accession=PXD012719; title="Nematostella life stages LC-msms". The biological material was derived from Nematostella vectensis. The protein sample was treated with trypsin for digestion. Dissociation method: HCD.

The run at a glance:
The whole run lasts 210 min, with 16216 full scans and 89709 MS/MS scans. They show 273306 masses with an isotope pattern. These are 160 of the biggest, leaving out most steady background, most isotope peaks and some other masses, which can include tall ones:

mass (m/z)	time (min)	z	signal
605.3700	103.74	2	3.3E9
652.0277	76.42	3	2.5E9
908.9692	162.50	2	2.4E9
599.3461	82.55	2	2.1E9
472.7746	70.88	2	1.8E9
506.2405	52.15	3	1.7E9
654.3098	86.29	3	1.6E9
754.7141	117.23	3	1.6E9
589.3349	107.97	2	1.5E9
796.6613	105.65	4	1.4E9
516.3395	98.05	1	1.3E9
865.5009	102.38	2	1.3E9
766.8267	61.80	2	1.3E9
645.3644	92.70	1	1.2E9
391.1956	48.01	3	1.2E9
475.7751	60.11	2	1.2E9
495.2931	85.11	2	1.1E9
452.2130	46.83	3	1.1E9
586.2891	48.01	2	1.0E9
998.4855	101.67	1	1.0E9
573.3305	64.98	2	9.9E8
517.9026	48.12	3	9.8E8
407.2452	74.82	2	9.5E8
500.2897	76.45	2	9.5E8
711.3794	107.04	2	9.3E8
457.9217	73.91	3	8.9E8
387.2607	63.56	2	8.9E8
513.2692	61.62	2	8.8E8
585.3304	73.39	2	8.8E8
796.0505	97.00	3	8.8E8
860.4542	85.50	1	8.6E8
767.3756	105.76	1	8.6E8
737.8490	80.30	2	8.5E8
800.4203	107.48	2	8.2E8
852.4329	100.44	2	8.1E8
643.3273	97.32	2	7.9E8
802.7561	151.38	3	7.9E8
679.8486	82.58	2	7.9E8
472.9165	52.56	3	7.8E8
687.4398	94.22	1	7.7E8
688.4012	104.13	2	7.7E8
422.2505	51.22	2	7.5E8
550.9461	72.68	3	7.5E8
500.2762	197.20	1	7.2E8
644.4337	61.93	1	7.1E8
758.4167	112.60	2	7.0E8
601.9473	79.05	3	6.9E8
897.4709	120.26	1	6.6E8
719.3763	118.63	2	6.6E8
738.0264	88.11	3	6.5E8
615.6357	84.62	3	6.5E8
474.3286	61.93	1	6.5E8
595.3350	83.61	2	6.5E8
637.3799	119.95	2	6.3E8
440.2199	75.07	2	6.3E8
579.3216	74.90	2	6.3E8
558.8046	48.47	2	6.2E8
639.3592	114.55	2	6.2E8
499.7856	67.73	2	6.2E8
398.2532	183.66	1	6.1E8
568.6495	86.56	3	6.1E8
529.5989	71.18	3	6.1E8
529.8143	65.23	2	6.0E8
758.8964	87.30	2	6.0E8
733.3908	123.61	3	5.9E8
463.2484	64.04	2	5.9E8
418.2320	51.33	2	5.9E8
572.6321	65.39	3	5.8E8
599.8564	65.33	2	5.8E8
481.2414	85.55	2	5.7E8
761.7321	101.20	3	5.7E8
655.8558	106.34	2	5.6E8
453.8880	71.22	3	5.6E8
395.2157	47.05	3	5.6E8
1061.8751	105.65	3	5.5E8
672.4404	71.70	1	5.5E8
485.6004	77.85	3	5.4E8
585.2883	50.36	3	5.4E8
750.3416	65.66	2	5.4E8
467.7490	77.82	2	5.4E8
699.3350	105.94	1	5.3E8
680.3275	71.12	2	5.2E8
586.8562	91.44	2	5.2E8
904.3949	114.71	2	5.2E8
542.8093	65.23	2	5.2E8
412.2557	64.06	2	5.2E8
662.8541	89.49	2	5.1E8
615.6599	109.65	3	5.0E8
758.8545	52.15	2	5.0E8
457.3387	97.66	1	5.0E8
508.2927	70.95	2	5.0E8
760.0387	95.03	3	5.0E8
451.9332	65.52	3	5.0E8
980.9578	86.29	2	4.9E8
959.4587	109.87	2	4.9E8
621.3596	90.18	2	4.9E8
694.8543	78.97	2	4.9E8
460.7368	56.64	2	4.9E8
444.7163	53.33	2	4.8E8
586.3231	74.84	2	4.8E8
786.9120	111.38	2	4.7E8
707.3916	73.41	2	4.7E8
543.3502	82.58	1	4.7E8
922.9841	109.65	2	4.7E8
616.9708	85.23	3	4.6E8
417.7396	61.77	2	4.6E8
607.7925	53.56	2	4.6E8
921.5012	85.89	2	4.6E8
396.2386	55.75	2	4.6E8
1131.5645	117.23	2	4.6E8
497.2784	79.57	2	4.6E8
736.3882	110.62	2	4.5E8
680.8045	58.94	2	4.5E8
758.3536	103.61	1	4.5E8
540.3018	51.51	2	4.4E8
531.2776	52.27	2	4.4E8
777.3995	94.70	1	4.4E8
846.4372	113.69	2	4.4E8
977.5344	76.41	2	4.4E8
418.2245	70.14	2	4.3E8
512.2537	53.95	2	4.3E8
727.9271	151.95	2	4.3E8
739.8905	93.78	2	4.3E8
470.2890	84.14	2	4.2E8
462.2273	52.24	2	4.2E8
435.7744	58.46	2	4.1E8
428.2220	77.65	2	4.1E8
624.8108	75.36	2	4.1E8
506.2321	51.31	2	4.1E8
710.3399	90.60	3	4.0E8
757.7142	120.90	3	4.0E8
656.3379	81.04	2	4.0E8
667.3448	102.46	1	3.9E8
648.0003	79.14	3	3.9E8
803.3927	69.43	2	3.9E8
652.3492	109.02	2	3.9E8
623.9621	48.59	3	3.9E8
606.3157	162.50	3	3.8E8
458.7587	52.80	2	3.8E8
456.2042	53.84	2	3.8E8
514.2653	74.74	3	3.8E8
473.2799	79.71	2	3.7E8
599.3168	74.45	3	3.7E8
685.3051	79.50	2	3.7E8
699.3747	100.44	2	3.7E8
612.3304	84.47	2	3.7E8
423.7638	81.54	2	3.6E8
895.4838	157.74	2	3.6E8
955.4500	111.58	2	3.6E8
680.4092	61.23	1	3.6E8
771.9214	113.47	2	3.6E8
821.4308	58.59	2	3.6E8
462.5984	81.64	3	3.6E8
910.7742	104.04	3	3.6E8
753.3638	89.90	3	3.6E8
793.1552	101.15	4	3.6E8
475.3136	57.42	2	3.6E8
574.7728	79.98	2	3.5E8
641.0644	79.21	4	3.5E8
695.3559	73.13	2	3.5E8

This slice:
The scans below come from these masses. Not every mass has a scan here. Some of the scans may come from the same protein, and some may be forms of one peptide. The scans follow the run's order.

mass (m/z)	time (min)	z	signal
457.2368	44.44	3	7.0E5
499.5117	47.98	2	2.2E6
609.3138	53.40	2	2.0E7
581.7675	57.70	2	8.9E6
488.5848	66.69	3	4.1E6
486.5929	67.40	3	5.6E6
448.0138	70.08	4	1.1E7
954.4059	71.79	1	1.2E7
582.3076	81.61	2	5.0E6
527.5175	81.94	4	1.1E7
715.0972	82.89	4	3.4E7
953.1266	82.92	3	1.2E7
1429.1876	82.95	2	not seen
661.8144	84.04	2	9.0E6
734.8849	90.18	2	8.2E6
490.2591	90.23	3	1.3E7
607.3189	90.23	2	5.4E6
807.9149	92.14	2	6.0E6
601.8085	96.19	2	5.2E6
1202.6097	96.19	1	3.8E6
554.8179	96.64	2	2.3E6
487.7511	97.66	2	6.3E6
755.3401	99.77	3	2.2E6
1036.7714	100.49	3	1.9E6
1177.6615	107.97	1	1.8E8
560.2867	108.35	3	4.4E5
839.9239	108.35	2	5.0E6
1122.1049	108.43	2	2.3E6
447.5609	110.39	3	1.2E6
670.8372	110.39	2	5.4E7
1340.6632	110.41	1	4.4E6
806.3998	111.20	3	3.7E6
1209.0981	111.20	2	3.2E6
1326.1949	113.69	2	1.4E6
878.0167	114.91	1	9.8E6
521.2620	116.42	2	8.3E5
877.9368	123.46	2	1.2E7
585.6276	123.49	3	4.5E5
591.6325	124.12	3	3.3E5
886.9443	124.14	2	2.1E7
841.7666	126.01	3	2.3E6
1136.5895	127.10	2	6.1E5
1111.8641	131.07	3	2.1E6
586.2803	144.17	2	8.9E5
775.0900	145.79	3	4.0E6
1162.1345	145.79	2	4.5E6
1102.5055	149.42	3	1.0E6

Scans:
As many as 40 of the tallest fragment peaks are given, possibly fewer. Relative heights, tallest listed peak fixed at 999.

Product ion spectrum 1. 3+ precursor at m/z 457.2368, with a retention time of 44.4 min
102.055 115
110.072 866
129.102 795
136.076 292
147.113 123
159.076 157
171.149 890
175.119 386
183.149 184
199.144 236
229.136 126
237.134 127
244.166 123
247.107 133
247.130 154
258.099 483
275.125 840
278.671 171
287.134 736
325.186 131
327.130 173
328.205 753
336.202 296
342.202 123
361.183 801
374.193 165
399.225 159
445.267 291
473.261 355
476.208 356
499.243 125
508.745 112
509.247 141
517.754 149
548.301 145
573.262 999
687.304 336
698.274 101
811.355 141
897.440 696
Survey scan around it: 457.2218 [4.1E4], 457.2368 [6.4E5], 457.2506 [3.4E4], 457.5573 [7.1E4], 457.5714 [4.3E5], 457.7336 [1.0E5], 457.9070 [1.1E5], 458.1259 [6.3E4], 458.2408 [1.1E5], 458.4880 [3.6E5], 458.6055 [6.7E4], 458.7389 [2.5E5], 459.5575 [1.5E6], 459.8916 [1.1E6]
Peptide call: VVHHPLNPDGER
Match confidence: 0.99
Protein: small monomeric GTPase (NEMVEDRAFT_v1g227824, A7RER3)
Interpreted peaks:
102.055,imm. E
110.072,imm. H
171.149,a2
175.119,y1
199.144,b2
237.134,b4++
247.130,internal HH-CO
275.125,internal HH
287.134,y5++
325.186,internal PLN
327.130,internal NPD
336.202,b3
342.202,b6++
361.183,y3
374.193,internal VHH
399.225,b7++
445.267,a4
473.261,b4
476.208,y4
508.745,y9-H2O++
509.247,y9-H2O++ iso1
517.754,y9++
573.262,y5
687.304,y6
897.440,y8

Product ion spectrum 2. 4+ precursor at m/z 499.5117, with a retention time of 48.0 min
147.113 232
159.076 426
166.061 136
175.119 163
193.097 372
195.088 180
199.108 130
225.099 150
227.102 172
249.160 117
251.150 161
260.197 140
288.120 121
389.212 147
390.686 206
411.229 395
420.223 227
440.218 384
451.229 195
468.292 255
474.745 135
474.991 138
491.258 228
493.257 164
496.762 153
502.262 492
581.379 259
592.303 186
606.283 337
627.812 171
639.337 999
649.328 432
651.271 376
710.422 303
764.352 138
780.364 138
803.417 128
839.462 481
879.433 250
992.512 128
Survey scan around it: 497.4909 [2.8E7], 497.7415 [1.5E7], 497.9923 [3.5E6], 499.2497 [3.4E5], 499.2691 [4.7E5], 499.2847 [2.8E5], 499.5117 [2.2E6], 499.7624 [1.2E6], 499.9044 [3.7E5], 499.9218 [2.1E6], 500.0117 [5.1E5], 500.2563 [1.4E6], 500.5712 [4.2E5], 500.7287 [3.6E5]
Peptide call: EIYSTRELLNERSTQR
Match confidence: 0.30
Alternative assignments: another sequence or form - 0.70
Protein: Uncharacterized protein (NEMVEDRAFT_v1g45776, A7TBU6), if the peptide is right
Interpreted peaks:
175.119,y1
440.218,b7++
491.258,y4
493.257,y8-H2O++
496.762,b8++
502.262,y8++
879.433,b7
992.512,b8
Another precursor seems to contribute: SAEEIAHIK, 2+, precursor 499.27. Ions: y1 147.113, b2 159.076, y2 260.197, b3 288.120, y5 581.379, y6 710.422, y7 839.462

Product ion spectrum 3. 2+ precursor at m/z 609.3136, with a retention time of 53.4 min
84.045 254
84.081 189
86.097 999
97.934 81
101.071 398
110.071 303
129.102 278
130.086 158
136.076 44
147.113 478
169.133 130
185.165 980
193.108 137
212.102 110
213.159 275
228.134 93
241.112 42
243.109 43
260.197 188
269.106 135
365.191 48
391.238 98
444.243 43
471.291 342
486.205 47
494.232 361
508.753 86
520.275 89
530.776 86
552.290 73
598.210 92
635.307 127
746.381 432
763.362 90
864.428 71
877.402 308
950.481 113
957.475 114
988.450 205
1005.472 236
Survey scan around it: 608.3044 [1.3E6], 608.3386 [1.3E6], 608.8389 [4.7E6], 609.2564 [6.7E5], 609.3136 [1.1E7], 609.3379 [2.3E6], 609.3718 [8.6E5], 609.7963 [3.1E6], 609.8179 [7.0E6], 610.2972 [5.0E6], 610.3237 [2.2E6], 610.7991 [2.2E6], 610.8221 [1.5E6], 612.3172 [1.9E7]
Peptide call: LVQNQDEMLK
Match confidence: 0.99
Protein: ADP/ATP translocase (NEMVEDRAFT_v1g239511, A7RN38)
Interpreted peaks:
84.045,imm. E-H2O
84.081,imm. K-NH3
86.097,imm. L/I
101.071,imm. Q
129.102,y1-H2O
130.086,y1-NH3
147.113,y1
185.165,a2
213.159,b2
228.134,internal VQ
243.109,internal QN
260.197,y2
391.238,y3
494.232,y8-H2O++
520.275,y4
635.307,y5
763.362,y6
877.402,y7
988.450,y8-NH3
1005.472,y8

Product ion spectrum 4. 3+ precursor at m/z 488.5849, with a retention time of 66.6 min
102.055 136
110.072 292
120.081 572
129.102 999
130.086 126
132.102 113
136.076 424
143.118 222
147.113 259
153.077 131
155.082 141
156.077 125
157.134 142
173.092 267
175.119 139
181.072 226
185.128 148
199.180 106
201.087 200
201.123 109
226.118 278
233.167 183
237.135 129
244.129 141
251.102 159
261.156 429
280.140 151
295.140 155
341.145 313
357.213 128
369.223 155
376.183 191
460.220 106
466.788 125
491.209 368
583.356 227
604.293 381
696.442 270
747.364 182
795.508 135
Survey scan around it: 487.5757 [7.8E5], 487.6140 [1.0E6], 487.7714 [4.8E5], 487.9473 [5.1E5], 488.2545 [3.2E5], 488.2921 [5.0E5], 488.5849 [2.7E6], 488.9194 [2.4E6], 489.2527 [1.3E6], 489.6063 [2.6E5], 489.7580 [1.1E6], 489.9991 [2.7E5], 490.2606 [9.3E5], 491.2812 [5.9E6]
Peptide call: LFKDDQLLDDNK
Match confidence: 0.99
Protein: Elongin-B (NEMVEDRAFT_v1g116912, A7SFY6)
Interpreted peaks:
120.081,imm. F
129.102,y1-H2O
130.086,y1-NH3
147.113,y1
233.167,a2
244.129,y2-NH3
261.156,b2
376.183,y3
491.209,y4
604.293,y5
747.364,b6

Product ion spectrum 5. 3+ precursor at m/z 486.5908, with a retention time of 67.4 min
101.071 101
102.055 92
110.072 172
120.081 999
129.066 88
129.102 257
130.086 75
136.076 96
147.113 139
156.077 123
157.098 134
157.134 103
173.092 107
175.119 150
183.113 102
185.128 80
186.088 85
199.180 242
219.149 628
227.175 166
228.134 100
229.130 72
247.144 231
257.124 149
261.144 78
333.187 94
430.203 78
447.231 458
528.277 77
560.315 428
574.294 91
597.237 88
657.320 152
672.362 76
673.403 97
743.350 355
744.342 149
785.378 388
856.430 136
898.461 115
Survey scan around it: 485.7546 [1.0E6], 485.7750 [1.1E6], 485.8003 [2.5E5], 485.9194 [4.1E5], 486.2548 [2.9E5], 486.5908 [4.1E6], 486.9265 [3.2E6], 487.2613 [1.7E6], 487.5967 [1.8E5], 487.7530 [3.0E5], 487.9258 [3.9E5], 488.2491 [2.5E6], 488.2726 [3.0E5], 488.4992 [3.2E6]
Peptide call: FVVGAGAIGC(cam)EHLK
Match confidence: 0.90
Protein: E1 ubiquitin-activating enzyme (NEMVEDRAFT_v1g129964, A7SSG6)
Interpreted peaks:
102.055,imm. E
110.072,imm. H
120.081,imm. F
129.102,y1-H2O
130.086,y1-NH3
147.113,y1
186.088,internal GAG
219.149,a2
228.134,internal VGA
229.130,b2-H2O
247.144,b2
257.124,internal GAGA
743.350,y6
856.430,y7

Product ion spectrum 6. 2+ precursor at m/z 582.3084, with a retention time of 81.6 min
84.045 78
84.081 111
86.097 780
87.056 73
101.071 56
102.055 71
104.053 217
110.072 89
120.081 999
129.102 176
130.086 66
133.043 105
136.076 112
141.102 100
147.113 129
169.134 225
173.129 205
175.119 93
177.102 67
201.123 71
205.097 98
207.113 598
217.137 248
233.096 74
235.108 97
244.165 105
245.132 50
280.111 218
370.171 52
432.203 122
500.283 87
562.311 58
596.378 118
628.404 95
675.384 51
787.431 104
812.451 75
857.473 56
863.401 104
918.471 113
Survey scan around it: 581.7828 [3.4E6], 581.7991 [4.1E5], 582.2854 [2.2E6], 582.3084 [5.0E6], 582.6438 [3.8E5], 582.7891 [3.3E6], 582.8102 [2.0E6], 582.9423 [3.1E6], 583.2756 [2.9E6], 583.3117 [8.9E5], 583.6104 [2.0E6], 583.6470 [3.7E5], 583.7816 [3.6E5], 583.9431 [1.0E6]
Peptide call: FGFSEPIAAPK
Match confidence: 0.85
Alternative assignments: another sequence or form - 0.15
Protein: E1 ubiquitin-activating enzyme (NEMVEDRAFT_v1g129964, A7SSG6)
Interpreted peaks:
84.045,imm. E-H2O
84.081,imm. K-NH3
86.097,imm. L/I
102.055,imm. E
120.081,imm. F
129.102,y1-H2O
130.086,y1-NH3
147.113,y1
177.102,a2
205.097,b2
244.165,y2
596.378,y6
812.451,y8

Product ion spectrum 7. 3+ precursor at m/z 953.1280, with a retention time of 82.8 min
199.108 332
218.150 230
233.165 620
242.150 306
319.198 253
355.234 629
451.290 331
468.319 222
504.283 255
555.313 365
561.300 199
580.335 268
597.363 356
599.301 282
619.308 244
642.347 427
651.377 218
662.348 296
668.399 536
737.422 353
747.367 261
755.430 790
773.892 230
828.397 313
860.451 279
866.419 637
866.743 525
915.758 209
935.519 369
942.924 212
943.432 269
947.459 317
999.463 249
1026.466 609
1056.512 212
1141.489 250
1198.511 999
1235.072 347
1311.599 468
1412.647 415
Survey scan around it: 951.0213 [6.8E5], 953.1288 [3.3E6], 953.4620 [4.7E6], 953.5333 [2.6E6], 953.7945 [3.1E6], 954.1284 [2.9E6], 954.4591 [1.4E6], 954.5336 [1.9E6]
Peptide call: LFKDDQLLDDNKTLGDC(cam)GFTNQTAK
Match confidence: 0.99
Protein: Elongin-B (NEMVEDRAFT_v1g116912, A7SFY6)
Interpreted peaks:
218.150,y2
233.165,a2
242.150,internal QL
319.198,y3
355.234,internal QLL
504.283,b4
561.300,y5
619.308,b5
662.348,y6
747.367,b6
773.892,b13++
860.451,b7
942.924,y17++
943.432,y17++ iso1
947.459,parent-NH3+++
999.463,y18++
1026.466,y9
1141.489,y10
1198.511,y11
1235.072,y22++
1311.599,y12
1412.647,y13

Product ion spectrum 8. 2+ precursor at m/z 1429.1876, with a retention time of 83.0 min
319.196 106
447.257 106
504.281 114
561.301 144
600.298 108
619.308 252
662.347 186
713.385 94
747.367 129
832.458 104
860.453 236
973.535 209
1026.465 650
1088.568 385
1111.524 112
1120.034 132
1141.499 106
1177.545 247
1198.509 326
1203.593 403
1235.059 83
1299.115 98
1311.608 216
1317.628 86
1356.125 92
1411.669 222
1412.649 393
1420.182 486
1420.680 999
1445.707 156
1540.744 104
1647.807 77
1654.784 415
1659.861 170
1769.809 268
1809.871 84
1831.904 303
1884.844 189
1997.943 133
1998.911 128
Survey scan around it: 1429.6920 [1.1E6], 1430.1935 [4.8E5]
Same neutral mass as scan 7, at another charge and at about the same time. Recurring here: scan 7's y5, y6, y9, y10, y11, y12, y13 and y22++.
Peptide call: LFKDDQLLDDNKTLGDC(cam)GFTNQTAK
Match confidence: 0.99
Protein: Elongin-B (NEMVEDRAFT_v1g116912, A7SFY6)
Interpreted peaks:
319.196,y3
447.257,y4
504.281,b4
561.301,y5
619.308,b5
662.347,y6
747.367,b6
832.458,a7
860.453,b7
973.535,b8
1026.465,y9
1088.568,b9
1111.524,y20-NH3++
1120.034,y20++
1141.499,y10
1177.545,y21++
1198.509,y11
1203.593,b10
1235.059,y22++
1299.115,y23++
1311.608,y12
1317.628,b11
1356.125,b24++
1412.649,y13
1420.182,parent-H2O++
1420.680,parent-NH3++
1445.707,b12
1540.744,y14
1654.784,y15
1659.861,b14
1769.809,y16
1831.904,b16
1884.844,y17
1997.943,y18

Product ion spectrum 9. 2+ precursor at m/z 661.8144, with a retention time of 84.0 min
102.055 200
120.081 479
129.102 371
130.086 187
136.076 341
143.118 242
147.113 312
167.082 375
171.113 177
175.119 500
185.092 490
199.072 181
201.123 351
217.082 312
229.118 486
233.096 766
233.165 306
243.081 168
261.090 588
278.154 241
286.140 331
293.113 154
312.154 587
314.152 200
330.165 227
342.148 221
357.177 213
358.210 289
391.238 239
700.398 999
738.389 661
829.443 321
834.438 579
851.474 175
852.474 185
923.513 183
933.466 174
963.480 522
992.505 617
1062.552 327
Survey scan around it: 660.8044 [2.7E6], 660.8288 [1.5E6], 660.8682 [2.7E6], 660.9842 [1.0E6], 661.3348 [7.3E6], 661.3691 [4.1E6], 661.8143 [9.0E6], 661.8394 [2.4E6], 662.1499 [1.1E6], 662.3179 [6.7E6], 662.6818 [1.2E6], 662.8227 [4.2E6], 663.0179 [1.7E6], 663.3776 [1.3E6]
Peptide call: EMVESDLQLMK
Match confidence: 0.90
Protein: GDP-mannose 4,6-dehydratase (NEMVEDRAFT_v1g248392, A7T0R9)
Interpreted peaks:
102.055,a1
129.102,y1-H2O
130.086,y1-NH3
147.113,y1
233.096,a2
243.081,b2-H2O
261.090,b2
278.154,y2
342.148,b3-H2O
357.177,internal DLQ
391.238,y3
834.438,y7
963.480,y8
1062.552,y9

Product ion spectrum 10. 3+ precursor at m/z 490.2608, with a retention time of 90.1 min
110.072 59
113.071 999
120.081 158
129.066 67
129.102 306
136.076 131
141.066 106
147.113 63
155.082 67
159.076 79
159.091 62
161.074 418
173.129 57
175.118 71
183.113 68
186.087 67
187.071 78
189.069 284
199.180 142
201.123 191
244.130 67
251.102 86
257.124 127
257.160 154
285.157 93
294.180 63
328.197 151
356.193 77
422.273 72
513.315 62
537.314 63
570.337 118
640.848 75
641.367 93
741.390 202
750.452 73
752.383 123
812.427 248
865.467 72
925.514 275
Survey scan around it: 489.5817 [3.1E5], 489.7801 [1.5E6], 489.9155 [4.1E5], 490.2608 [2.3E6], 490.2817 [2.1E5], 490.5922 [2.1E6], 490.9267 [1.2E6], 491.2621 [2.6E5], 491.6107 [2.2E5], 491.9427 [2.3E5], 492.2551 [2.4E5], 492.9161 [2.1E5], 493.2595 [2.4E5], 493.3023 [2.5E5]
Peptide call: GMAGAGVLAGFDKFK
Match confidence: 0.99
Protein: ADP/ATP translocase (NEMVEDRAFT_v1g239511, A7RN38)
Interpreted peaks:
120.081,imm. F
129.102,y1-H2O
147.113,y1
161.074,a2
186.087,internal GAG
189.069,b2
257.124,internal AGAG
285.157,internal GAGV
294.180,y2
422.273,y3
640.848,y13++
741.390,y6
812.427,y7
925.514,y8

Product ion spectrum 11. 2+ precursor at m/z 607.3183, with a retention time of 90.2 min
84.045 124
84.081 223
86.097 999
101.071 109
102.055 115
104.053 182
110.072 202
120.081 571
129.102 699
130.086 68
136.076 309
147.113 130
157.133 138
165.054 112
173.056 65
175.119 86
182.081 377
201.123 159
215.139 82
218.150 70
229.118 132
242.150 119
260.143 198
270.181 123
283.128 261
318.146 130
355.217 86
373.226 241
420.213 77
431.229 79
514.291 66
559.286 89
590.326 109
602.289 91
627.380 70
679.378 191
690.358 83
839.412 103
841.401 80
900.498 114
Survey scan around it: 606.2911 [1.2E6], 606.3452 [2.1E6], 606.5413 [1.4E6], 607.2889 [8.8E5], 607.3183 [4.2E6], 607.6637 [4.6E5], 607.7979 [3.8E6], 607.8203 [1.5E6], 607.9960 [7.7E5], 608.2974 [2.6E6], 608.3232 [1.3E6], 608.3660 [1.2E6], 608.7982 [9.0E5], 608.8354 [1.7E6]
Peptide call: MKLPGYLQTY
Match confidence: 0.99
Protein: Oligosaccharyltransferase complex subunit (NEMVEDRAFT_v1g203710, A7RXS0)
Interpreted peaks:
84.045,imm. Q-NH3
84.081,imm. K-NH3
86.097,imm. L/I
101.071,imm. Q
104.053,imm. M
136.076,imm. Y
182.081,y1
260.143,b2
283.128,y2
318.146,internal PGY
355.217,b3-H2O
373.226,b3
431.229,internal LPGY
559.286,internal PGYLQ
690.358,b6
841.401,y7

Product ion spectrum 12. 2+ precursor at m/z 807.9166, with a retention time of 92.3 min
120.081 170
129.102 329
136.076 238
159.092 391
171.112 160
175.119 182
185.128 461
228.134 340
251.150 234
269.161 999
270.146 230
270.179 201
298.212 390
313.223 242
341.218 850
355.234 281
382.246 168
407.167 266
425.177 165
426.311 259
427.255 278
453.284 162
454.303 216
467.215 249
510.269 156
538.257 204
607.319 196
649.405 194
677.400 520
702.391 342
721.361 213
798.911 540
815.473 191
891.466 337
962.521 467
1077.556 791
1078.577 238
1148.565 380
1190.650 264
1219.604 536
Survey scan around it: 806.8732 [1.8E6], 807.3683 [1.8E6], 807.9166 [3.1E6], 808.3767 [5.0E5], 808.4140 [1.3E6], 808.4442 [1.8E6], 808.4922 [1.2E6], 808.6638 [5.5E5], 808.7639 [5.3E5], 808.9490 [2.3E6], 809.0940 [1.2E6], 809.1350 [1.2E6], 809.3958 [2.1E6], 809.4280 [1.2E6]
Peptide call: EGTHLDFISAAANLR
Match confidence: 0.90
Protein: E1 ubiquitin-activating enzyme (NEMVEDRAFT_v1g129964, A7SSG6)
Interpreted peaks:
120.081,imm. F
175.119,y1
407.167,b4-H2O
425.177,b4
510.269,a5
538.257,b5
702.391,y7
798.911,parent-H2O++
815.473,y8
1190.650,y11

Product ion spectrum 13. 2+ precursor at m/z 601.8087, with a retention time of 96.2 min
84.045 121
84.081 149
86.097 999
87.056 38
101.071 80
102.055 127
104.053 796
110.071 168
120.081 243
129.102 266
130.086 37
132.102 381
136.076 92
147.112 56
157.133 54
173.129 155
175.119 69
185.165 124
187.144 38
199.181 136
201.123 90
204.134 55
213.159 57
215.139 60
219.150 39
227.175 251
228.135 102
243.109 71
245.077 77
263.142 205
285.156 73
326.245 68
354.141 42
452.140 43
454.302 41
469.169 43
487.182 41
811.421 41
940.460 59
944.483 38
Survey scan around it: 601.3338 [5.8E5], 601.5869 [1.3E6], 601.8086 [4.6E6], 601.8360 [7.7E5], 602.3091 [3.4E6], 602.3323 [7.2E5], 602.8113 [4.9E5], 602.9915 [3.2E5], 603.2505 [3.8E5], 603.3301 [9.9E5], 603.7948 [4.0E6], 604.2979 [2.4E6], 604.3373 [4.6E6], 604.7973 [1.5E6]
Peptide call: LLVQNQDEML
Match confidence: 0.99
Protein: ADP/ATP translocase (NEMVEDRAFT_v1g239511, A7RN38)
Interpreted peaks:
84.045,imm. E-H2O
86.097,imm. L/I
87.056,imm. N
101.071,imm. Q
102.055,imm. E
104.053,imm. M
132.102,y1
185.165,internal LV-CO
199.181,a2
213.159,internal LV
227.175,b2
228.135,internal VQ
243.109,internal QN
245.077,internal DE
263.142,y2
326.245,b3
454.302,b4
811.421,b7
940.460,b8

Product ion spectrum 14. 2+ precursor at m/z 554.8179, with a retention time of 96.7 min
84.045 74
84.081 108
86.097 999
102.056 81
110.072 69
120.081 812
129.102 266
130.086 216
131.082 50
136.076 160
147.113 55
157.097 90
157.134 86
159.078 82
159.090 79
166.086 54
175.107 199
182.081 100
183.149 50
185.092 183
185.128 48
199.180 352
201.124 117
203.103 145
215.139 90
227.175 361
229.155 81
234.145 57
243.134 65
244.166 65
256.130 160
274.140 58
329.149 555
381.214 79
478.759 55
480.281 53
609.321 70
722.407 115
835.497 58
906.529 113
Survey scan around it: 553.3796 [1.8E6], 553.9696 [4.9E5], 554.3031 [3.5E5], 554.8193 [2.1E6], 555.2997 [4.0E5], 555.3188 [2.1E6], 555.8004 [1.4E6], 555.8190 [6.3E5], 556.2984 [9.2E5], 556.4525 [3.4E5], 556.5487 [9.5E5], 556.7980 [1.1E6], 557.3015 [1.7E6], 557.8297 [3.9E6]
Peptide call: TTALLEVFSK
Match confidence: 0.99
Protein: Carboxylic ester hydrolase (NEMVEDRAFT_v1g87444, A7RN68)
Interpreted peaks:
84.045,imm. E-H2O
84.081,imm. K-NH3
86.097,imm. L/I
102.056,imm. E
120.081,imm. F
129.102,y1-H2O
130.086,y1-NH3
147.113,y1
157.134,internal AL-CO
175.107,a2
185.092,b2-H2O
185.128,internal AL
199.180,internal LL-CO
203.103,b2
215.139,internal LE-CO
227.175,internal LL
234.145,y2
243.134,internal LE
256.130,b3-H2O
274.140,b3
381.214,y3
480.281,y4
609.321,y5
722.407,y6
835.497,y7
906.529,y8

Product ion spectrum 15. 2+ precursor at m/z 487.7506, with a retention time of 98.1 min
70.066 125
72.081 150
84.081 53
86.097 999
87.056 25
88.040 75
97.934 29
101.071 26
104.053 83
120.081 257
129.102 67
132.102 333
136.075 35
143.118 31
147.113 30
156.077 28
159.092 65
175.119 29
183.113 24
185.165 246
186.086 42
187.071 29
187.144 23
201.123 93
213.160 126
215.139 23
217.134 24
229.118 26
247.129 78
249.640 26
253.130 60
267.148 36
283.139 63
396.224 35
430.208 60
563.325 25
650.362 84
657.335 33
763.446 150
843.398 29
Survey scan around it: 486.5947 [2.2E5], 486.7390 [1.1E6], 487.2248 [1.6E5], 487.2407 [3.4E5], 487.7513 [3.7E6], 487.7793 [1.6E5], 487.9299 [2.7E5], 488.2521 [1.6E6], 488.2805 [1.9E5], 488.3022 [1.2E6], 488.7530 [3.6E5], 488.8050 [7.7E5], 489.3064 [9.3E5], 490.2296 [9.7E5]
Peptide call: no reliable match

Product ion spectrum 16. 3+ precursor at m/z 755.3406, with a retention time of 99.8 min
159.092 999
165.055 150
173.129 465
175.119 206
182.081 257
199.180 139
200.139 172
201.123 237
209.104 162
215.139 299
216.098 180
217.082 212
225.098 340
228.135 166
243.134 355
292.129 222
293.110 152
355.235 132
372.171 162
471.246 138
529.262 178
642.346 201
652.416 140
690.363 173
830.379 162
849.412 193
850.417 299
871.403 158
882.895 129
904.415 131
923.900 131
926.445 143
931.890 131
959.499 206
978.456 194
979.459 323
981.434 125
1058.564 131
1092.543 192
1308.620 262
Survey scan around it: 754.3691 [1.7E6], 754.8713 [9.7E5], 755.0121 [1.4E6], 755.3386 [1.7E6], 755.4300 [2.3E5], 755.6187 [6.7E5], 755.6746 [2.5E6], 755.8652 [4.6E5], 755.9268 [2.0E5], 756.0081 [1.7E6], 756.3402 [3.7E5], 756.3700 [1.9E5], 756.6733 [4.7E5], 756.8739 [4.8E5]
Peptide call: no peptide assigned

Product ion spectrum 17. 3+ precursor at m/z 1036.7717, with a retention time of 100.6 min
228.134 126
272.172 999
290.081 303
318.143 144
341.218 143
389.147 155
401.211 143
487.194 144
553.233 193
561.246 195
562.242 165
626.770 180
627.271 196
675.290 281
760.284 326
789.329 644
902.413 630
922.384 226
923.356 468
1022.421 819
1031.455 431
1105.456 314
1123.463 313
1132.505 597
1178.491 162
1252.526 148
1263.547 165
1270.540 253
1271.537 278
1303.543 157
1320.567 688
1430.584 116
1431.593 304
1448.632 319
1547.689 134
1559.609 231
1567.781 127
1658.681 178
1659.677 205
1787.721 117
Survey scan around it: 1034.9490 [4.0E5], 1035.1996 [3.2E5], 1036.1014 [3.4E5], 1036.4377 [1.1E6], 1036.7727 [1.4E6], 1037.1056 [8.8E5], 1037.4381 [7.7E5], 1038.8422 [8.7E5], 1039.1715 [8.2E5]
Peptide call: HGYETGDYVTFC(cam)EVQGMTELNNC(cam)EPR as its M+2 isotope
Match confidence: 0.99
Protein: E1 ubiquitin-activating enzyme (NEMVEDRAFT_v1g129964, A7SSG6)
Interpreted peaks:
228.134,internal VQ
272.172,y2
290.081,internal C(cam)E
389.147,internal C(cam)EV
401.211,y3
487.194,b4
553.233,b10-H2O++
561.246,y4
562.242,b10++
626.770,b11-H2O++
627.271,b11-H2O++ iso1
675.290,y5
760.284,b7
789.329,y6
902.413,y7
922.384,b16++
923.356,b8
1022.421,b9
1031.455,y8
1105.456,b10-H2O
1123.463,b10
1132.505,y9
1252.526,b11-H2O
1263.547,y10
1270.540,b11
1271.537,b11 iso1
1303.543,y11-NH3
1320.567,y11
1430.584,b12
1431.593,y12-NH3
1448.632,y12
1547.689,y13
1559.609,b13
1658.681,b14
1659.677,b14 iso1

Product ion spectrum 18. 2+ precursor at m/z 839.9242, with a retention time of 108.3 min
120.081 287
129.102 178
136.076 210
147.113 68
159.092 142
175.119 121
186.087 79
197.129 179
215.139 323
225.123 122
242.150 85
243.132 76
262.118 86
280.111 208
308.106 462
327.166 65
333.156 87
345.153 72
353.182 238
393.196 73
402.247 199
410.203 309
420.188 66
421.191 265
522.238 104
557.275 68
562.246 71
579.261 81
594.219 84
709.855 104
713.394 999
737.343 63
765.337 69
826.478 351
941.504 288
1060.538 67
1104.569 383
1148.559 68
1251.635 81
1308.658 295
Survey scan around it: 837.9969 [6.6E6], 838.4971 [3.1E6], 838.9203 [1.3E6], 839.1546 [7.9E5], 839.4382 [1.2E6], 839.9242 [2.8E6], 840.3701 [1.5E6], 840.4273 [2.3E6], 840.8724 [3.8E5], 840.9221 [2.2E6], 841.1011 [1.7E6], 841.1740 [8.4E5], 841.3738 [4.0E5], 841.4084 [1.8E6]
Peptide call: EIQGFYDIPVDNLR
Match confidence: 0.99
Protein: ribose-phosphate diphosphokinase (NEMVEDRAFT_v1g238966, A7RKP7)
Interpreted peaks:
120.081,imm. F
136.076,imm. Y
175.119,y1
186.087,internal QG
197.129,internal PV
215.139,a2
225.123,b2-H2O
242.150,internal IQ
243.132,b2
333.156,internal QGF
353.182,b3-H2O
402.247,y3
410.203,b4-H2O
557.275,b5-H2O
709.855,y12-H2O++
713.394,y6
826.478,y7
941.504,y8
1104.569,y9
1251.635,y10
1308.658,y11

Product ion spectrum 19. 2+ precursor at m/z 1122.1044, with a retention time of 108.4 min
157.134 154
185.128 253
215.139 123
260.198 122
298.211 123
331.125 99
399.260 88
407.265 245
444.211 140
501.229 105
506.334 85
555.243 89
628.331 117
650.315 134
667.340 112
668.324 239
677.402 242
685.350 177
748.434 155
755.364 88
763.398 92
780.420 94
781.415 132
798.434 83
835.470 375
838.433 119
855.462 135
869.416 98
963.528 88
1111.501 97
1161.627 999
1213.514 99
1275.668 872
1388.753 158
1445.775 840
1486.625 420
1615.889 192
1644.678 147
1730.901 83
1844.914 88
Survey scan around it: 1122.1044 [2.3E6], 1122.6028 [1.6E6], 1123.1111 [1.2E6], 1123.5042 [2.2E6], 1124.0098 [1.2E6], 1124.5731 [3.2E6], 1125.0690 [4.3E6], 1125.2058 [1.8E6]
Peptide call: AIITNDGIGINPTQSAGNVFLK
Match confidence: 0.99
Protein: Ubiquitin-fold modifier 1 (NEMVEDRAFT_v1g87714, A7RN57)
Interpreted peaks:
157.134,a2
185.128,b2
215.139,internal IT
260.198,y2
298.211,b3
331.125,internal TND
399.260,b4
407.265,y3
444.211,internal ITND
506.334,y4
628.331,b6
667.340,b7-H2O
668.324,b7-NH3
677.402,y6
685.350,b7
748.434,y7
780.420,b8-H2O
781.415,b8-NH3
798.434,b8
835.470,y8
838.433,b9-NH3
855.462,b9
963.528,y9
1161.627,y11
1275.668,y12
1388.753,y13
1445.775,y14
1615.889,y16
1730.901,y17

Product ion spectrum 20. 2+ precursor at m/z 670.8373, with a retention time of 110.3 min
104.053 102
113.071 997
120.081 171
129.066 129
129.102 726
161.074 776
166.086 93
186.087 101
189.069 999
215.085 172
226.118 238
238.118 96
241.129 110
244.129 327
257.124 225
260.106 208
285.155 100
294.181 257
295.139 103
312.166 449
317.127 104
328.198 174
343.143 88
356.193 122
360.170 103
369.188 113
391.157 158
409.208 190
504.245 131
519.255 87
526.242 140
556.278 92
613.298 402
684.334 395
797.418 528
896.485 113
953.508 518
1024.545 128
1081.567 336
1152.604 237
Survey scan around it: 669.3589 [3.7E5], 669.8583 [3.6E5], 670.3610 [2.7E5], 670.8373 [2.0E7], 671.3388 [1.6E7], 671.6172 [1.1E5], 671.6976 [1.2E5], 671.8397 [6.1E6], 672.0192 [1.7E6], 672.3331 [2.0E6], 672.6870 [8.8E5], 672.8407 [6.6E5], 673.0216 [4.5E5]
Compared with scan 10, the neutral mass is about 128.10 Da lighter. Shared peaks include scan 10's b2. Shifted by that mass: scan 10's y6 to 613.298 (y5 here), y7 to 684.334 (y6 here), y8 to 797.418 (y7 here).
Peptide call: GMAGAGVLAGFDKF
Match confidence: 0.99
Protein: ADP/ATP translocase (NEMVEDRAFT_v1g239511, A7RN38)
Interpreted peaks:
104.053,imm. M
120.081,imm. F
129.066,internal AG
161.074,a2
166.086,y1
186.087,internal GAG
189.069,b2
244.129,internal DK
257.124,internal AGAG
260.106,b3
285.155,internal GAGV
294.181,y2
317.127,b4
409.208,y3
526.242,b7-H2O
556.278,y4
613.298,y5
684.334,y6
797.418,y7
896.485,y8
953.508,y9
1024.545,y10
1081.567,y11
1152.604,y12

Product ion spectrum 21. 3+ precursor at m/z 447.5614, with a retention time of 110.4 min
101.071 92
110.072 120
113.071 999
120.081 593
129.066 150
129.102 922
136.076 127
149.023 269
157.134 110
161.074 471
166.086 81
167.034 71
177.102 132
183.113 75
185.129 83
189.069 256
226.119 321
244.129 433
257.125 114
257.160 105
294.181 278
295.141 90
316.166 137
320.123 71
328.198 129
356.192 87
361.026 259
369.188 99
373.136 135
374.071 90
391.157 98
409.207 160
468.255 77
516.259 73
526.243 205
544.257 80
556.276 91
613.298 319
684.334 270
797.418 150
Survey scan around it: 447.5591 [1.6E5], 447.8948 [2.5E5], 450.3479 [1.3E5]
The same neutral mass as scan 20, at another charge and at about the same time. Recurring here: that scan's b2, y1, y2, y3, y4, y5, y6 and y7.
Peptide call: GMAGAGVLAGFDKF
Match confidence: 0.99
Protein: ADP/ATP translocase (NEMVEDRAFT_v1g239511, A7RN38)
Interpreted peaks:
120.081,imm. F
161.074,a2
166.086,y1
189.069,b2
257.125,internal AGAG
294.181,y2
320.123,internal GFD
409.207,y3
468.255,y9-H2O++
516.259,a7
526.243,b7-H2O
544.257,b7
556.276,y4
613.298,y5
684.334,y6
797.418,y7

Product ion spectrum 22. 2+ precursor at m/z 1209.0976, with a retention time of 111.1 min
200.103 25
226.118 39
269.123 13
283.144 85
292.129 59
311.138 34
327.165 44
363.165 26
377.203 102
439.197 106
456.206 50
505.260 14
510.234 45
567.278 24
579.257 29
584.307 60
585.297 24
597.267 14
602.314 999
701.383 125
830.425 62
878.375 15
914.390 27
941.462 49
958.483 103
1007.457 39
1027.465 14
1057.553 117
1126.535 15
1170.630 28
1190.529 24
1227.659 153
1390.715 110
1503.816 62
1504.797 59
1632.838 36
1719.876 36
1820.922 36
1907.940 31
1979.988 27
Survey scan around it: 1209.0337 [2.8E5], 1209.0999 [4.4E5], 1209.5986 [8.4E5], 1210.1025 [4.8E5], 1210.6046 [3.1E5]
Peptide call: FYQASTSELYGLVQEVPQTEK
Match confidence: 0.99
Protein: GDP-mannose 4,6-dehydratase (NEMVEDRAFT_v1g248392, A7T0R9)
Interpreted peaks:
200.103,internal QA
226.118,internal PQ
283.144,a2
292.129,internal YQ
311.138,b2
327.165,internal PQT
363.165,internal YQA
377.203,y3
439.197,b3
456.206,internal PQTE
505.260,y4
510.234,b4
579.257,b5-H2O
584.307,y5-H2O
597.267,b5
602.314,y5
701.383,y6
830.425,y7
914.390,b8
941.462,y8-NH3
958.483,y8
1027.465,b9
1057.553,y9
1170.630,y10
1190.529,b10
1227.659,y11
1390.715,y12
1503.816,y13
1632.838,y14
1719.876,y15
1820.922,y16
1907.940,y17

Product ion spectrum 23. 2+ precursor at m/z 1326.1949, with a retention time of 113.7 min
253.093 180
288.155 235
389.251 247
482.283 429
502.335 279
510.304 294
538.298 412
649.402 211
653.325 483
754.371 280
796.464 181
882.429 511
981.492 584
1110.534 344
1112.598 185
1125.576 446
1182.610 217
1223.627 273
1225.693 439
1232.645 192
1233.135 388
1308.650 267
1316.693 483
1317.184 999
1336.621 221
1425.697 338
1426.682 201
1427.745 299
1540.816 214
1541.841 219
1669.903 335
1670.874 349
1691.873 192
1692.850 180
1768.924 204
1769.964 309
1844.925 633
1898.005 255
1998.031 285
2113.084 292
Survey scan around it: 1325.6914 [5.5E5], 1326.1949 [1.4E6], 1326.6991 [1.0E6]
Peptide call: SVTLHDTGAVELSDLTSQFFLNKK as its M+1 isotope
Match confidence: 0.99
Protein: E1 ubiquitin-activating enzyme (NEMVEDRAFT_v1g129964, A7SSG6)
Interpreted peaks:
253.093,internal HD
288.155,b3
389.251,y3
502.335,y4
510.304,a5
538.298,b5
649.402,y5
653.325,b6
754.371,b7
796.464,y6
882.429,b9
981.492,b10
1110.534,b11
1112.598,y9
1125.576,y20++
1223.627,b12
1225.693,y10
1232.645,y22++
1316.693,parent-H2O++
1317.184,parent-NH3++
1425.697,b14
1427.745,y12
1540.816,y13
1669.903,y14
1768.924,y15
1998.031,y18
2113.084,y19

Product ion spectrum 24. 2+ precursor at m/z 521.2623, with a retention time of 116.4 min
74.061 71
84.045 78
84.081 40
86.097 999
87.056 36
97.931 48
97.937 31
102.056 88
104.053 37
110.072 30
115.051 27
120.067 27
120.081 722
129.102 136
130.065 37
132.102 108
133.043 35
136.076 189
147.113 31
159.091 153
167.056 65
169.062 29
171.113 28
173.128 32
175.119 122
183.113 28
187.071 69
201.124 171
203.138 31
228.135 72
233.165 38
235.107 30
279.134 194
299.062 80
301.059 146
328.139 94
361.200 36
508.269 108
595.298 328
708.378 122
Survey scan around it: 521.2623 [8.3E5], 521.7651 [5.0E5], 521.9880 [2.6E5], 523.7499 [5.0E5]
Peptide call: EGFLSFWR
Match confidence: 0.99
Protein: ADP/ATP translocase (NEMVEDRAFT_v1g239511, A7RN38)
Interpreted peaks:
84.045,imm. E-H2O
86.097,imm. L/I
102.056,a1
120.081,imm. F
159.091,imm. W
169.062,b2-H2O
173.128,internal LS-CO
175.119,y1
183.113,internal LS-H2O
187.071,b2
201.124,internal LS
235.107,internal SF
361.200,y2
508.269,y3
595.298,y4
708.378,y5

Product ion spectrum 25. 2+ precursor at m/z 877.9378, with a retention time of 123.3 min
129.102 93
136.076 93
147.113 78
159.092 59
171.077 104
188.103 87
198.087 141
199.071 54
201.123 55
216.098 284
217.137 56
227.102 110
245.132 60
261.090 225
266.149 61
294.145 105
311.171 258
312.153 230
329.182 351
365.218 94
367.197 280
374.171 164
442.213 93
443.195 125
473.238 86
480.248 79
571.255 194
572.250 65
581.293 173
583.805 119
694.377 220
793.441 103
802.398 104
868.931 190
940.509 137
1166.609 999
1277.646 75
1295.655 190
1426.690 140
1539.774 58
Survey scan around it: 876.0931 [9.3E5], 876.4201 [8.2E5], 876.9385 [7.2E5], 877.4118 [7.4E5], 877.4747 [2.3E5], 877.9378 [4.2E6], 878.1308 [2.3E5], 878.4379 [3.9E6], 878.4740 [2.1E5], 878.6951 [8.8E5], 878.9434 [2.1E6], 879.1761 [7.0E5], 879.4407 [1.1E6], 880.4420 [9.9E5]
Peptide call: QSLMEPEFVLTDFAK
Match confidence: 0.99
Protein: E1 ubiquitin-activating enzyme (NEMVEDRAFT_v1g129964, A7SSG6)
Interpreted peaks:
129.102,y1-H2O
147.113,y1
188.103,a2
198.087,b2-H2O
199.071,b2-NH3
201.123,y2-NH3
216.098,b2
217.137,internal LM-CO
227.102,internal EP
245.132,internal LM
261.090,internal ME
311.171,b3-H2O
312.153,b3-NH3
329.182,b3
365.218,y3
374.171,internal PEF
442.213,b4-H2O
443.195,b4-NH3
473.238,internal PEFV
480.248,y4
571.255,b5-H2O
581.293,y5
583.805,y10++
694.377,y6
793.441,y7
868.931,parent-H2O++
940.509,y8
1166.609,y10
1277.646,y11-H2O
1295.655,y11
1426.690,y12
1539.774,y13

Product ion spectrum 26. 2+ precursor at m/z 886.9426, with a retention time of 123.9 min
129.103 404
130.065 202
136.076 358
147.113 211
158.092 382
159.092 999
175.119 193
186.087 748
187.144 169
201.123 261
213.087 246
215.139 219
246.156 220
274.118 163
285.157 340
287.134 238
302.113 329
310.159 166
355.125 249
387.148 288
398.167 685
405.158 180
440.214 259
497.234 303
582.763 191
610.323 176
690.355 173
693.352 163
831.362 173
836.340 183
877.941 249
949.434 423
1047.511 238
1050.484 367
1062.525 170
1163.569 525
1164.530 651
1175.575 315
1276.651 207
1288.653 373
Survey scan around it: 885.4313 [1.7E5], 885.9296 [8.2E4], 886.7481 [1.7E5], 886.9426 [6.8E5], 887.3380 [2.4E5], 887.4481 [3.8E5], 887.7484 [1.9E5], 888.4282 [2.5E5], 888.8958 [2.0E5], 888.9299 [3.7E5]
Peptide call: QGADILQDLEWESIR
Match confidence: 0.90
Protein: Rapamycin-insensitive companion of mTOR (NEMVEDRAFT_v1g10046, A7SRE9)
Interpreted peaks:
158.092,a2
159.092,imm. W
175.119,y1
186.087,b2
355.125,b4-NH3
690.355,y5
877.941,parent-H2O++
1047.511,y8
1175.575,y9
1288.653,y10

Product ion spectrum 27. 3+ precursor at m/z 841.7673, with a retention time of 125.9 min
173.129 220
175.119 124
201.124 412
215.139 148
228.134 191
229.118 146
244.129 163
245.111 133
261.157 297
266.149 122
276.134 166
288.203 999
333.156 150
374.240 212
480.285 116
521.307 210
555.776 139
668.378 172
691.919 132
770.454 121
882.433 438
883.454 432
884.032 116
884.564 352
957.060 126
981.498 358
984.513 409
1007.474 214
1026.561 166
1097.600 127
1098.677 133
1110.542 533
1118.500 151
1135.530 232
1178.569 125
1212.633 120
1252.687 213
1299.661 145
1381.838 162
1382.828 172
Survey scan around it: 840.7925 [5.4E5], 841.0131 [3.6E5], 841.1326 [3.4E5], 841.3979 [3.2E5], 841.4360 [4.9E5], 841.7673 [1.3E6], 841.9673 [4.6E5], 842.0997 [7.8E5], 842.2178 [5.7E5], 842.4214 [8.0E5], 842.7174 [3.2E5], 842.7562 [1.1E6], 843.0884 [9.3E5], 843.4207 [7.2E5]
Peptide call: SVTLHDTGAVELSDLTSQFFLNK as its M+1 isotope
Match confidence: 0.99
Protein: E1 ubiquitin-activating enzyme (NEMVEDRAFT_v1g129964, A7SSG6)
Interpreted peaks:
173.129,internal VT-CO
201.124,internal VT
215.139,internal TL
228.134,internal LN
229.118,internal VE
244.129,y2-NH3
261.157,y2
276.134,internal QF
374.240,y3
521.307,y4
555.776,b11++
668.378,y5
882.433,b9
981.498,b10
984.513,y8
1097.600,y9
1110.542,b11
1212.633,y10
1299.661,y11

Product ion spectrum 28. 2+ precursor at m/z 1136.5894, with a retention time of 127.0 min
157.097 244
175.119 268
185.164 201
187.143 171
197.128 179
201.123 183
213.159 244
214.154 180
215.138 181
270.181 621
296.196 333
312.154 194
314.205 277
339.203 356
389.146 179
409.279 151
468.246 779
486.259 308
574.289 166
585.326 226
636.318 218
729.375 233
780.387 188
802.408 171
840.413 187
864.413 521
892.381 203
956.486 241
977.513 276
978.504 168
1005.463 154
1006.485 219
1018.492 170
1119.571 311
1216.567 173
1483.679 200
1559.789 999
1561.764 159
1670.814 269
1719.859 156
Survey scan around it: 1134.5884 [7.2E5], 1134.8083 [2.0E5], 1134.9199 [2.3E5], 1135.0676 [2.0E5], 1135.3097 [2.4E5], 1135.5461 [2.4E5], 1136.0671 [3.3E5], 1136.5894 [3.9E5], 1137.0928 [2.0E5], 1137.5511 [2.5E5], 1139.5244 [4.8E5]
Peptide call: (carb)-IISEVQPTEIYNLGAMSHVK
Match confidence: 0.40
Alternative assignments: another sequence or form - 0.60
Protein: GDP-mannose 4,6-dehydratase (NEMVEDRAFT_v1g248392, A7T0R9), if the peptide is right
Interpreted peaks:
157.097,b1
201.123,internal IS
270.181,b2
339.203,b3-H2O
468.246,b4-H2O
486.259,b4
585.326,b5
729.375,y7
780.387,y14++
956.486,y9
1119.571,y10
1559.789,y14
1670.814,y15-NH3

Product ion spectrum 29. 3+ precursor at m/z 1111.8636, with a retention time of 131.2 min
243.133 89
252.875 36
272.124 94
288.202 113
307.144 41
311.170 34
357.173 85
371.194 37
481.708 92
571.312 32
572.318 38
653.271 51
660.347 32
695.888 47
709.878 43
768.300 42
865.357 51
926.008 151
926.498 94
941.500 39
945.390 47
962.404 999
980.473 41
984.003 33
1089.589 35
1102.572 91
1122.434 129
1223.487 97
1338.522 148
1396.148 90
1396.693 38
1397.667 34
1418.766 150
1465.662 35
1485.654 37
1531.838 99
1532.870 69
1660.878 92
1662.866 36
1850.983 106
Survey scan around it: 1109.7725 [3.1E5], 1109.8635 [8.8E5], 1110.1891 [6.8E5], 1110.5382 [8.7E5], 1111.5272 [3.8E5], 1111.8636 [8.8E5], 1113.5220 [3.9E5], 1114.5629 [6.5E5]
Peptide call: IEGGLTLQELHQVIEYGLDTC(cam)PPDNTMC(cam)K as its M+2 isotope
Match confidence: 0.99
Protein: Carboxylic ester hydrolase (NEMVEDRAFT_v1g87444, A7RN68)
Interpreted peaks:
243.133,b2
307.144,y2
357.173,b4
371.194,internal LQE
481.708,y8++
571.312,b6
572.318,b6 iso1
653.271,y5
660.347,b12++
709.878,b13++
768.300,y6
865.357,y7
941.500,b9
945.390,y8-NH3
962.404,y8
1122.434,y9
1223.487,y10
1338.522,y11
1418.766,b13
1531.838,b14
1660.878,b15

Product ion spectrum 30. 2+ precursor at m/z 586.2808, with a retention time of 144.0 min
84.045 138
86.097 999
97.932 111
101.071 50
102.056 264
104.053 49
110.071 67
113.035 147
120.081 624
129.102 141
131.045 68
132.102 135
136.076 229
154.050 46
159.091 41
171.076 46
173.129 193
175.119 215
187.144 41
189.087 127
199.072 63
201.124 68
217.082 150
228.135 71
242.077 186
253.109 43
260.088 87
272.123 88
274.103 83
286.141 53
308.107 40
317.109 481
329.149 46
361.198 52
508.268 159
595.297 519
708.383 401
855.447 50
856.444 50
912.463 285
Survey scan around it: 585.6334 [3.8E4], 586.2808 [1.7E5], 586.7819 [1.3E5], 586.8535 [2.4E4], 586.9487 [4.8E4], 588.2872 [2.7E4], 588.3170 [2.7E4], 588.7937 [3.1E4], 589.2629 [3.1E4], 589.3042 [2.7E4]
Compared with scan 24, the neutral mass is about 130.04 Da heavier. Recurring here: scan 24's y1, y2, y3, y4 and y5. Shifted by that mass: scan 24's b2 to 317.109 (b3 here).
Peptide call: (carb)-SEGFLSFWR
Match confidence: 0.90
Protein: ADP/ATP translocase (NEMVEDRAFT_v1g239511, A7RN38)
Interpreted peaks:
84.045,imm. E-H2O
86.097,imm. L/I
102.056,imm. E
120.081,imm. F
131.045,b1
159.091,imm. W
173.129,internal LS-CO
175.119,y1
201.124,internal LS
242.077,b2-H2O
260.088,b2
317.109,b3
361.198,y2
508.268,y3
595.297,y4
708.383,y5
855.447,y6
856.444,y6 iso1

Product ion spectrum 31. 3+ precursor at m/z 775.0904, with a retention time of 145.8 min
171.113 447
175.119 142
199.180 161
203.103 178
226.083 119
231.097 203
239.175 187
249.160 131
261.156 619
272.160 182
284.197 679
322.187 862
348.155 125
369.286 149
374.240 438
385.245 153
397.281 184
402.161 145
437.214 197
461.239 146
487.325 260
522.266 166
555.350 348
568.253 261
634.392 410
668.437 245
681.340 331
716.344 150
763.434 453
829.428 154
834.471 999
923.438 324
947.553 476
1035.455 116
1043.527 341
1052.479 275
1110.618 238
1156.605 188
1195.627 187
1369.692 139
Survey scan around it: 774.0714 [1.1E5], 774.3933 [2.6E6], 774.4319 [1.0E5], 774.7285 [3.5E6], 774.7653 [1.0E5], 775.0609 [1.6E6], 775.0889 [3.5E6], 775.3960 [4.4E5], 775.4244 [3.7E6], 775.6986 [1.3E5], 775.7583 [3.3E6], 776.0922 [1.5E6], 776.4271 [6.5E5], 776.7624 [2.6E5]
Peptide call: VALITGITGQDGSYLAEFLLNK
Match confidence: 0.99
Protein: GDP-mannose 4,6-dehydratase (NEMVEDRAFT_v1g248392, A7T0R9)
Interpreted peaks:
171.113,b2
261.156,y2
272.160,internal ITG
284.197,b3
348.155,internal AEF
369.286,a4
374.240,y3
385.245,internal LITG
397.281,b4
402.161,internal TGQD
461.239,internal LAEF
487.325,y4
555.350,b6
634.392,y5
668.437,b7
763.434,y6
834.471,y7
947.553,y8
1110.618,y9
1195.627,b13-H2O
1369.692,y12
Another precursor seems to contribute: TEEEKVIVDILENQLMDFR, 3+, precursor 774.40. Ions: y1 175.119, b2 231.097, y2 322.187, y3 437.214, y4 568.253, y5 681.340, b6 716.344, b7 829.428, y7 923.438, b9 1043.527, y8 1052.479, b10 1156.605

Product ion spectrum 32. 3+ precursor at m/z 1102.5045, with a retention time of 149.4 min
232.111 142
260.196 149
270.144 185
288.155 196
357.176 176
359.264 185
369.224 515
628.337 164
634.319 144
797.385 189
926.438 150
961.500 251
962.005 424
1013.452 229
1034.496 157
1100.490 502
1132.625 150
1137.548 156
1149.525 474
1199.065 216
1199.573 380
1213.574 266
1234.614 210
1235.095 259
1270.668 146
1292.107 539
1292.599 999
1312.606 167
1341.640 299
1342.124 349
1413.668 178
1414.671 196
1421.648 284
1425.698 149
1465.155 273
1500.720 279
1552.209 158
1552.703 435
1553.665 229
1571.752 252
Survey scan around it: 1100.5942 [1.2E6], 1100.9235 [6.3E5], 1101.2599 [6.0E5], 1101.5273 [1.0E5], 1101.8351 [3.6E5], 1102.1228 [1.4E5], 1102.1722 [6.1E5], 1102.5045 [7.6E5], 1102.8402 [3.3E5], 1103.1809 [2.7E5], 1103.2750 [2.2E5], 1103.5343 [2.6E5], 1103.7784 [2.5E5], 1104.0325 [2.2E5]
Peptide call: SLSSSC(cam)VDAVC(cam)AMLNHASSLLSSEYC(cam)DVLK as its M+2 isotope
Match confidence: 0.98
Protein: Conserved oligomeric Golgi complex subunit 4 (NEMVEDRAFT_v1g161387, A7RPW3)
Interpreted peaks:
260.196,y2
270.144,b3-H2O
288.155,b3
357.176,b4-H2O
359.264,y3
634.319,y5
797.385,y6
926.438,y7
1013.452,y8
1100.490,y9
1149.525,y20++
1199.065,y21++
1199.573,y21++ iso1
1213.574,y10
1292.107,y23++
1292.599,y23++ iso1
1341.640,y24++
1413.668,y12
1414.671,y12 iso1
1421.648,y25++
1465.155,y26++
1500.720,y13
1552.209,y28++
1552.703,y28++ iso1
1571.752,y14

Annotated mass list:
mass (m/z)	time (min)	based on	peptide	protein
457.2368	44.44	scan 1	VVHHPLNPDGER	small monomeric GTPase (A7RER3)
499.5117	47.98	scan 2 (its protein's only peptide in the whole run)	EIYSTRELLNERSTQR (only a guess)	Uncharacterized protein (A7TBU6), if the peptide is right (rests on one peptide)
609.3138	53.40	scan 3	LVQNQDEMLK	ADP/ATP translocase (A7RN38)
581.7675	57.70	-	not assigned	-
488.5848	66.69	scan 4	LFKDDQLLDDNK	Elongin-B (A7SFY6)
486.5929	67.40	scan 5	FVVGAGAIGC(cam)EHLK	E1 ubiquitin-activating enzyme (A7SSG6)
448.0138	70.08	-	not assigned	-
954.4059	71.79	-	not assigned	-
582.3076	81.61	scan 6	FGFSEPIAAPK	E1 ubiquitin-activating enzyme (A7SSG6)
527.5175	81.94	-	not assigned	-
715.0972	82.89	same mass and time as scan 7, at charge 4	LFKDDQLLDDNKTLGDC(cam)GFTNQTAK	Elongin-B (A7SFY6)
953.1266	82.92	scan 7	LFKDDQLLDDNKTLGDC(cam)GFTNQTAK	Elongin-B (A7SFY6)
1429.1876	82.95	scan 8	LFKDDQLLDDNKTLGDC(cam)GFTNQTAK	Elongin-B (A7SFY6)
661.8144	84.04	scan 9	EMVESDLQLMK	GDP-mannose 4,6-dehydratase (A7T0R9)
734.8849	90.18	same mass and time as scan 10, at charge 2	GMAGAGVLAGFDKFK	ADP/ATP translocase (A7RN38)
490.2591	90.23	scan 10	GMAGAGVLAGFDKFK	ADP/ATP translocase (A7RN38)
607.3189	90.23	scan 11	MKLPGYLQTY	Oligosaccharyltransferase complex subunit (A7RXS0)
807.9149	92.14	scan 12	EGTHLDFISAAANLR	E1 ubiquitin-activating enzyme (A7SSG6)
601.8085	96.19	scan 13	LLVQNQDEML	ADP/ATP translocase (A7RN38)
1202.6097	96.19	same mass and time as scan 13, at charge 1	LLVQNQDEML	ADP/ATP translocase (A7RN38)
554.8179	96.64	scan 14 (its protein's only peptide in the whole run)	TTALLEVFSK	Carboxylic ester hydrolase (A7RN68) (rests on one peptide)
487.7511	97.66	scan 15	not assigned	-
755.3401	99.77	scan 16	not assigned	-
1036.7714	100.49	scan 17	HGYETGDYVTFC(cam)EVQGMTELNNC(cam)EPR as its M+2 isotope	E1 ubiquitin-activating enzyme (A7SSG6)
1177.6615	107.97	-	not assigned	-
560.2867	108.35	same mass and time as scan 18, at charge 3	EIQGFYDIPVDNLR	ribose-phosphate diphosphokinase (A7RKP7)
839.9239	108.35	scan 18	EIQGFYDIPVDNLR	ribose-phosphate diphosphokinase (A7RKP7)
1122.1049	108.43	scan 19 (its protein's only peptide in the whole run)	AIITNDGIGINPTQSAGNVFLK	Ubiquitin-fold modifier 1 (A7RN57) (rests on one peptide)
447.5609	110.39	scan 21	GMAGAGVLAGFDKF	ADP/ATP translocase (A7RN38)
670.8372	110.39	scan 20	GMAGAGVLAGFDKF	ADP/ATP translocase (A7RN38)
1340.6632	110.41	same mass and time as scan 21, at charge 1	GMAGAGVLAGFDKF	ADP/ATP translocase (A7RN38)
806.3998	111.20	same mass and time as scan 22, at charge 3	FYQASTSELYGLVQEVPQTEK	GDP-mannose 4,6-dehydratase (A7T0R9)
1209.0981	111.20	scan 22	FYQASTSELYGLVQEVPQTEK	GDP-mannose 4,6-dehydratase (A7T0R9)
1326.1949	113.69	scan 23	SVTLHDTGAVELSDLTSQFFLNKK as its M+1 isotope	E1 ubiquitin-activating enzyme (A7SSG6)
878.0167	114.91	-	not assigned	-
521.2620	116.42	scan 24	EGFLSFWR	ADP/ATP translocase (A7RN38)
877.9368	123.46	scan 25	QSLMEPEFVLTDFAK	E1 ubiquitin-activating enzyme (A7SSG6)
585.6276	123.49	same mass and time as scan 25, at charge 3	QSLMEPEFVLTDFAK	E1 ubiquitin-activating enzyme (A7SSG6)
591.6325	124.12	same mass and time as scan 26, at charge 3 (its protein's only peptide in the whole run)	QGADILQDLEWESIR	Rapamycin-insensitive companion of mTOR (A7SRE9) (rests on one peptide)
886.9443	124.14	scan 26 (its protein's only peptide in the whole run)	QGADILQDLEWESIR	Rapamycin-insensitive companion of mTOR (A7SRE9) (rests on one peptide)
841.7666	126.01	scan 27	SVTLHDTGAVELSDLTSQFFLNK as its M+1 isotope	E1 ubiquitin-activating enzyme (A7SSG6)
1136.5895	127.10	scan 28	(carb)-IISEVQPTEIYNLGAMSHVK (only a guess)	GDP-mannose 4,6-dehydratase (A7T0R9), if the peptide is right
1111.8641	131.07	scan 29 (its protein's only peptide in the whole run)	IEGGLTLQELHQVIEYGLDTC(cam)PPDNTMC(cam)K as its M+2 isotope	Carboxylic ester hydrolase (A7RN68) (rests on one peptide)
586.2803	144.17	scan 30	(carb)-SEGFLSFWR	ADP/ATP translocase (A7RN38)
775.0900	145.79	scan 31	VALITGITGQDGSYLAEFLLNK	GDP-mannose 4,6-dehydratase (A7T0R9)
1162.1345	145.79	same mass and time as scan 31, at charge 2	VALITGITGQDGSYLAEFLLNK	GDP-mannose 4,6-dehydratase (A7T0R9)
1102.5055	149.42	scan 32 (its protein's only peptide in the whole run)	SLSSSC(cam)VDAVC(cam)AMLNHASSLLSSEYC(cam)DVLK as its M+2 isotope	Conserved oligomeric Golgi complex subunit 4 (A7RPW3) (rests on one peptide)

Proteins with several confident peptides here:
- Scans 3, 10, 13, 20, 21, 24 and 30: 6 peptides of ADP/ATP translocase (NEMVEDRAFT_v1g239511, A7RN38). These scans cover residues 35-45, 66-74 and 279-293 of its 304 residues.
- Scans 4, 7 and 8: 2 peptides of Elongin-B (NEMVEDRAFT_v1g116912, A7SFY6). These scans cover residues 44-68 of its 115 residues.
- Scans 5, 6, 12, 17, 23, 25 and 27: 7 peptides of E1 ubiquitin-activating enzyme (NEMVEDRAFT_v1g129964, A7SSG6). These scans cover residues 51-74, 193-218, 261-275, 422-435, 708-722 and 883-893 of its 1007 residues.
- Scans 9, 22 and 31: 3 peptides of GDP-mannose 4,6-dehydratase (NEMVEDRAFT_v1g248392, A7T0R9). These scans cover residues 11-32, 136-156 and 343-353 of its 358 residues. Scan 28 may belong here too.
- Scans 14 and 29: 2 peptides of Carboxylic ester hydrolase (NEMVEDRAFT_v1g87444, A7RN68). These scans cover residues 246-255 and 343-371 of its 565 residues.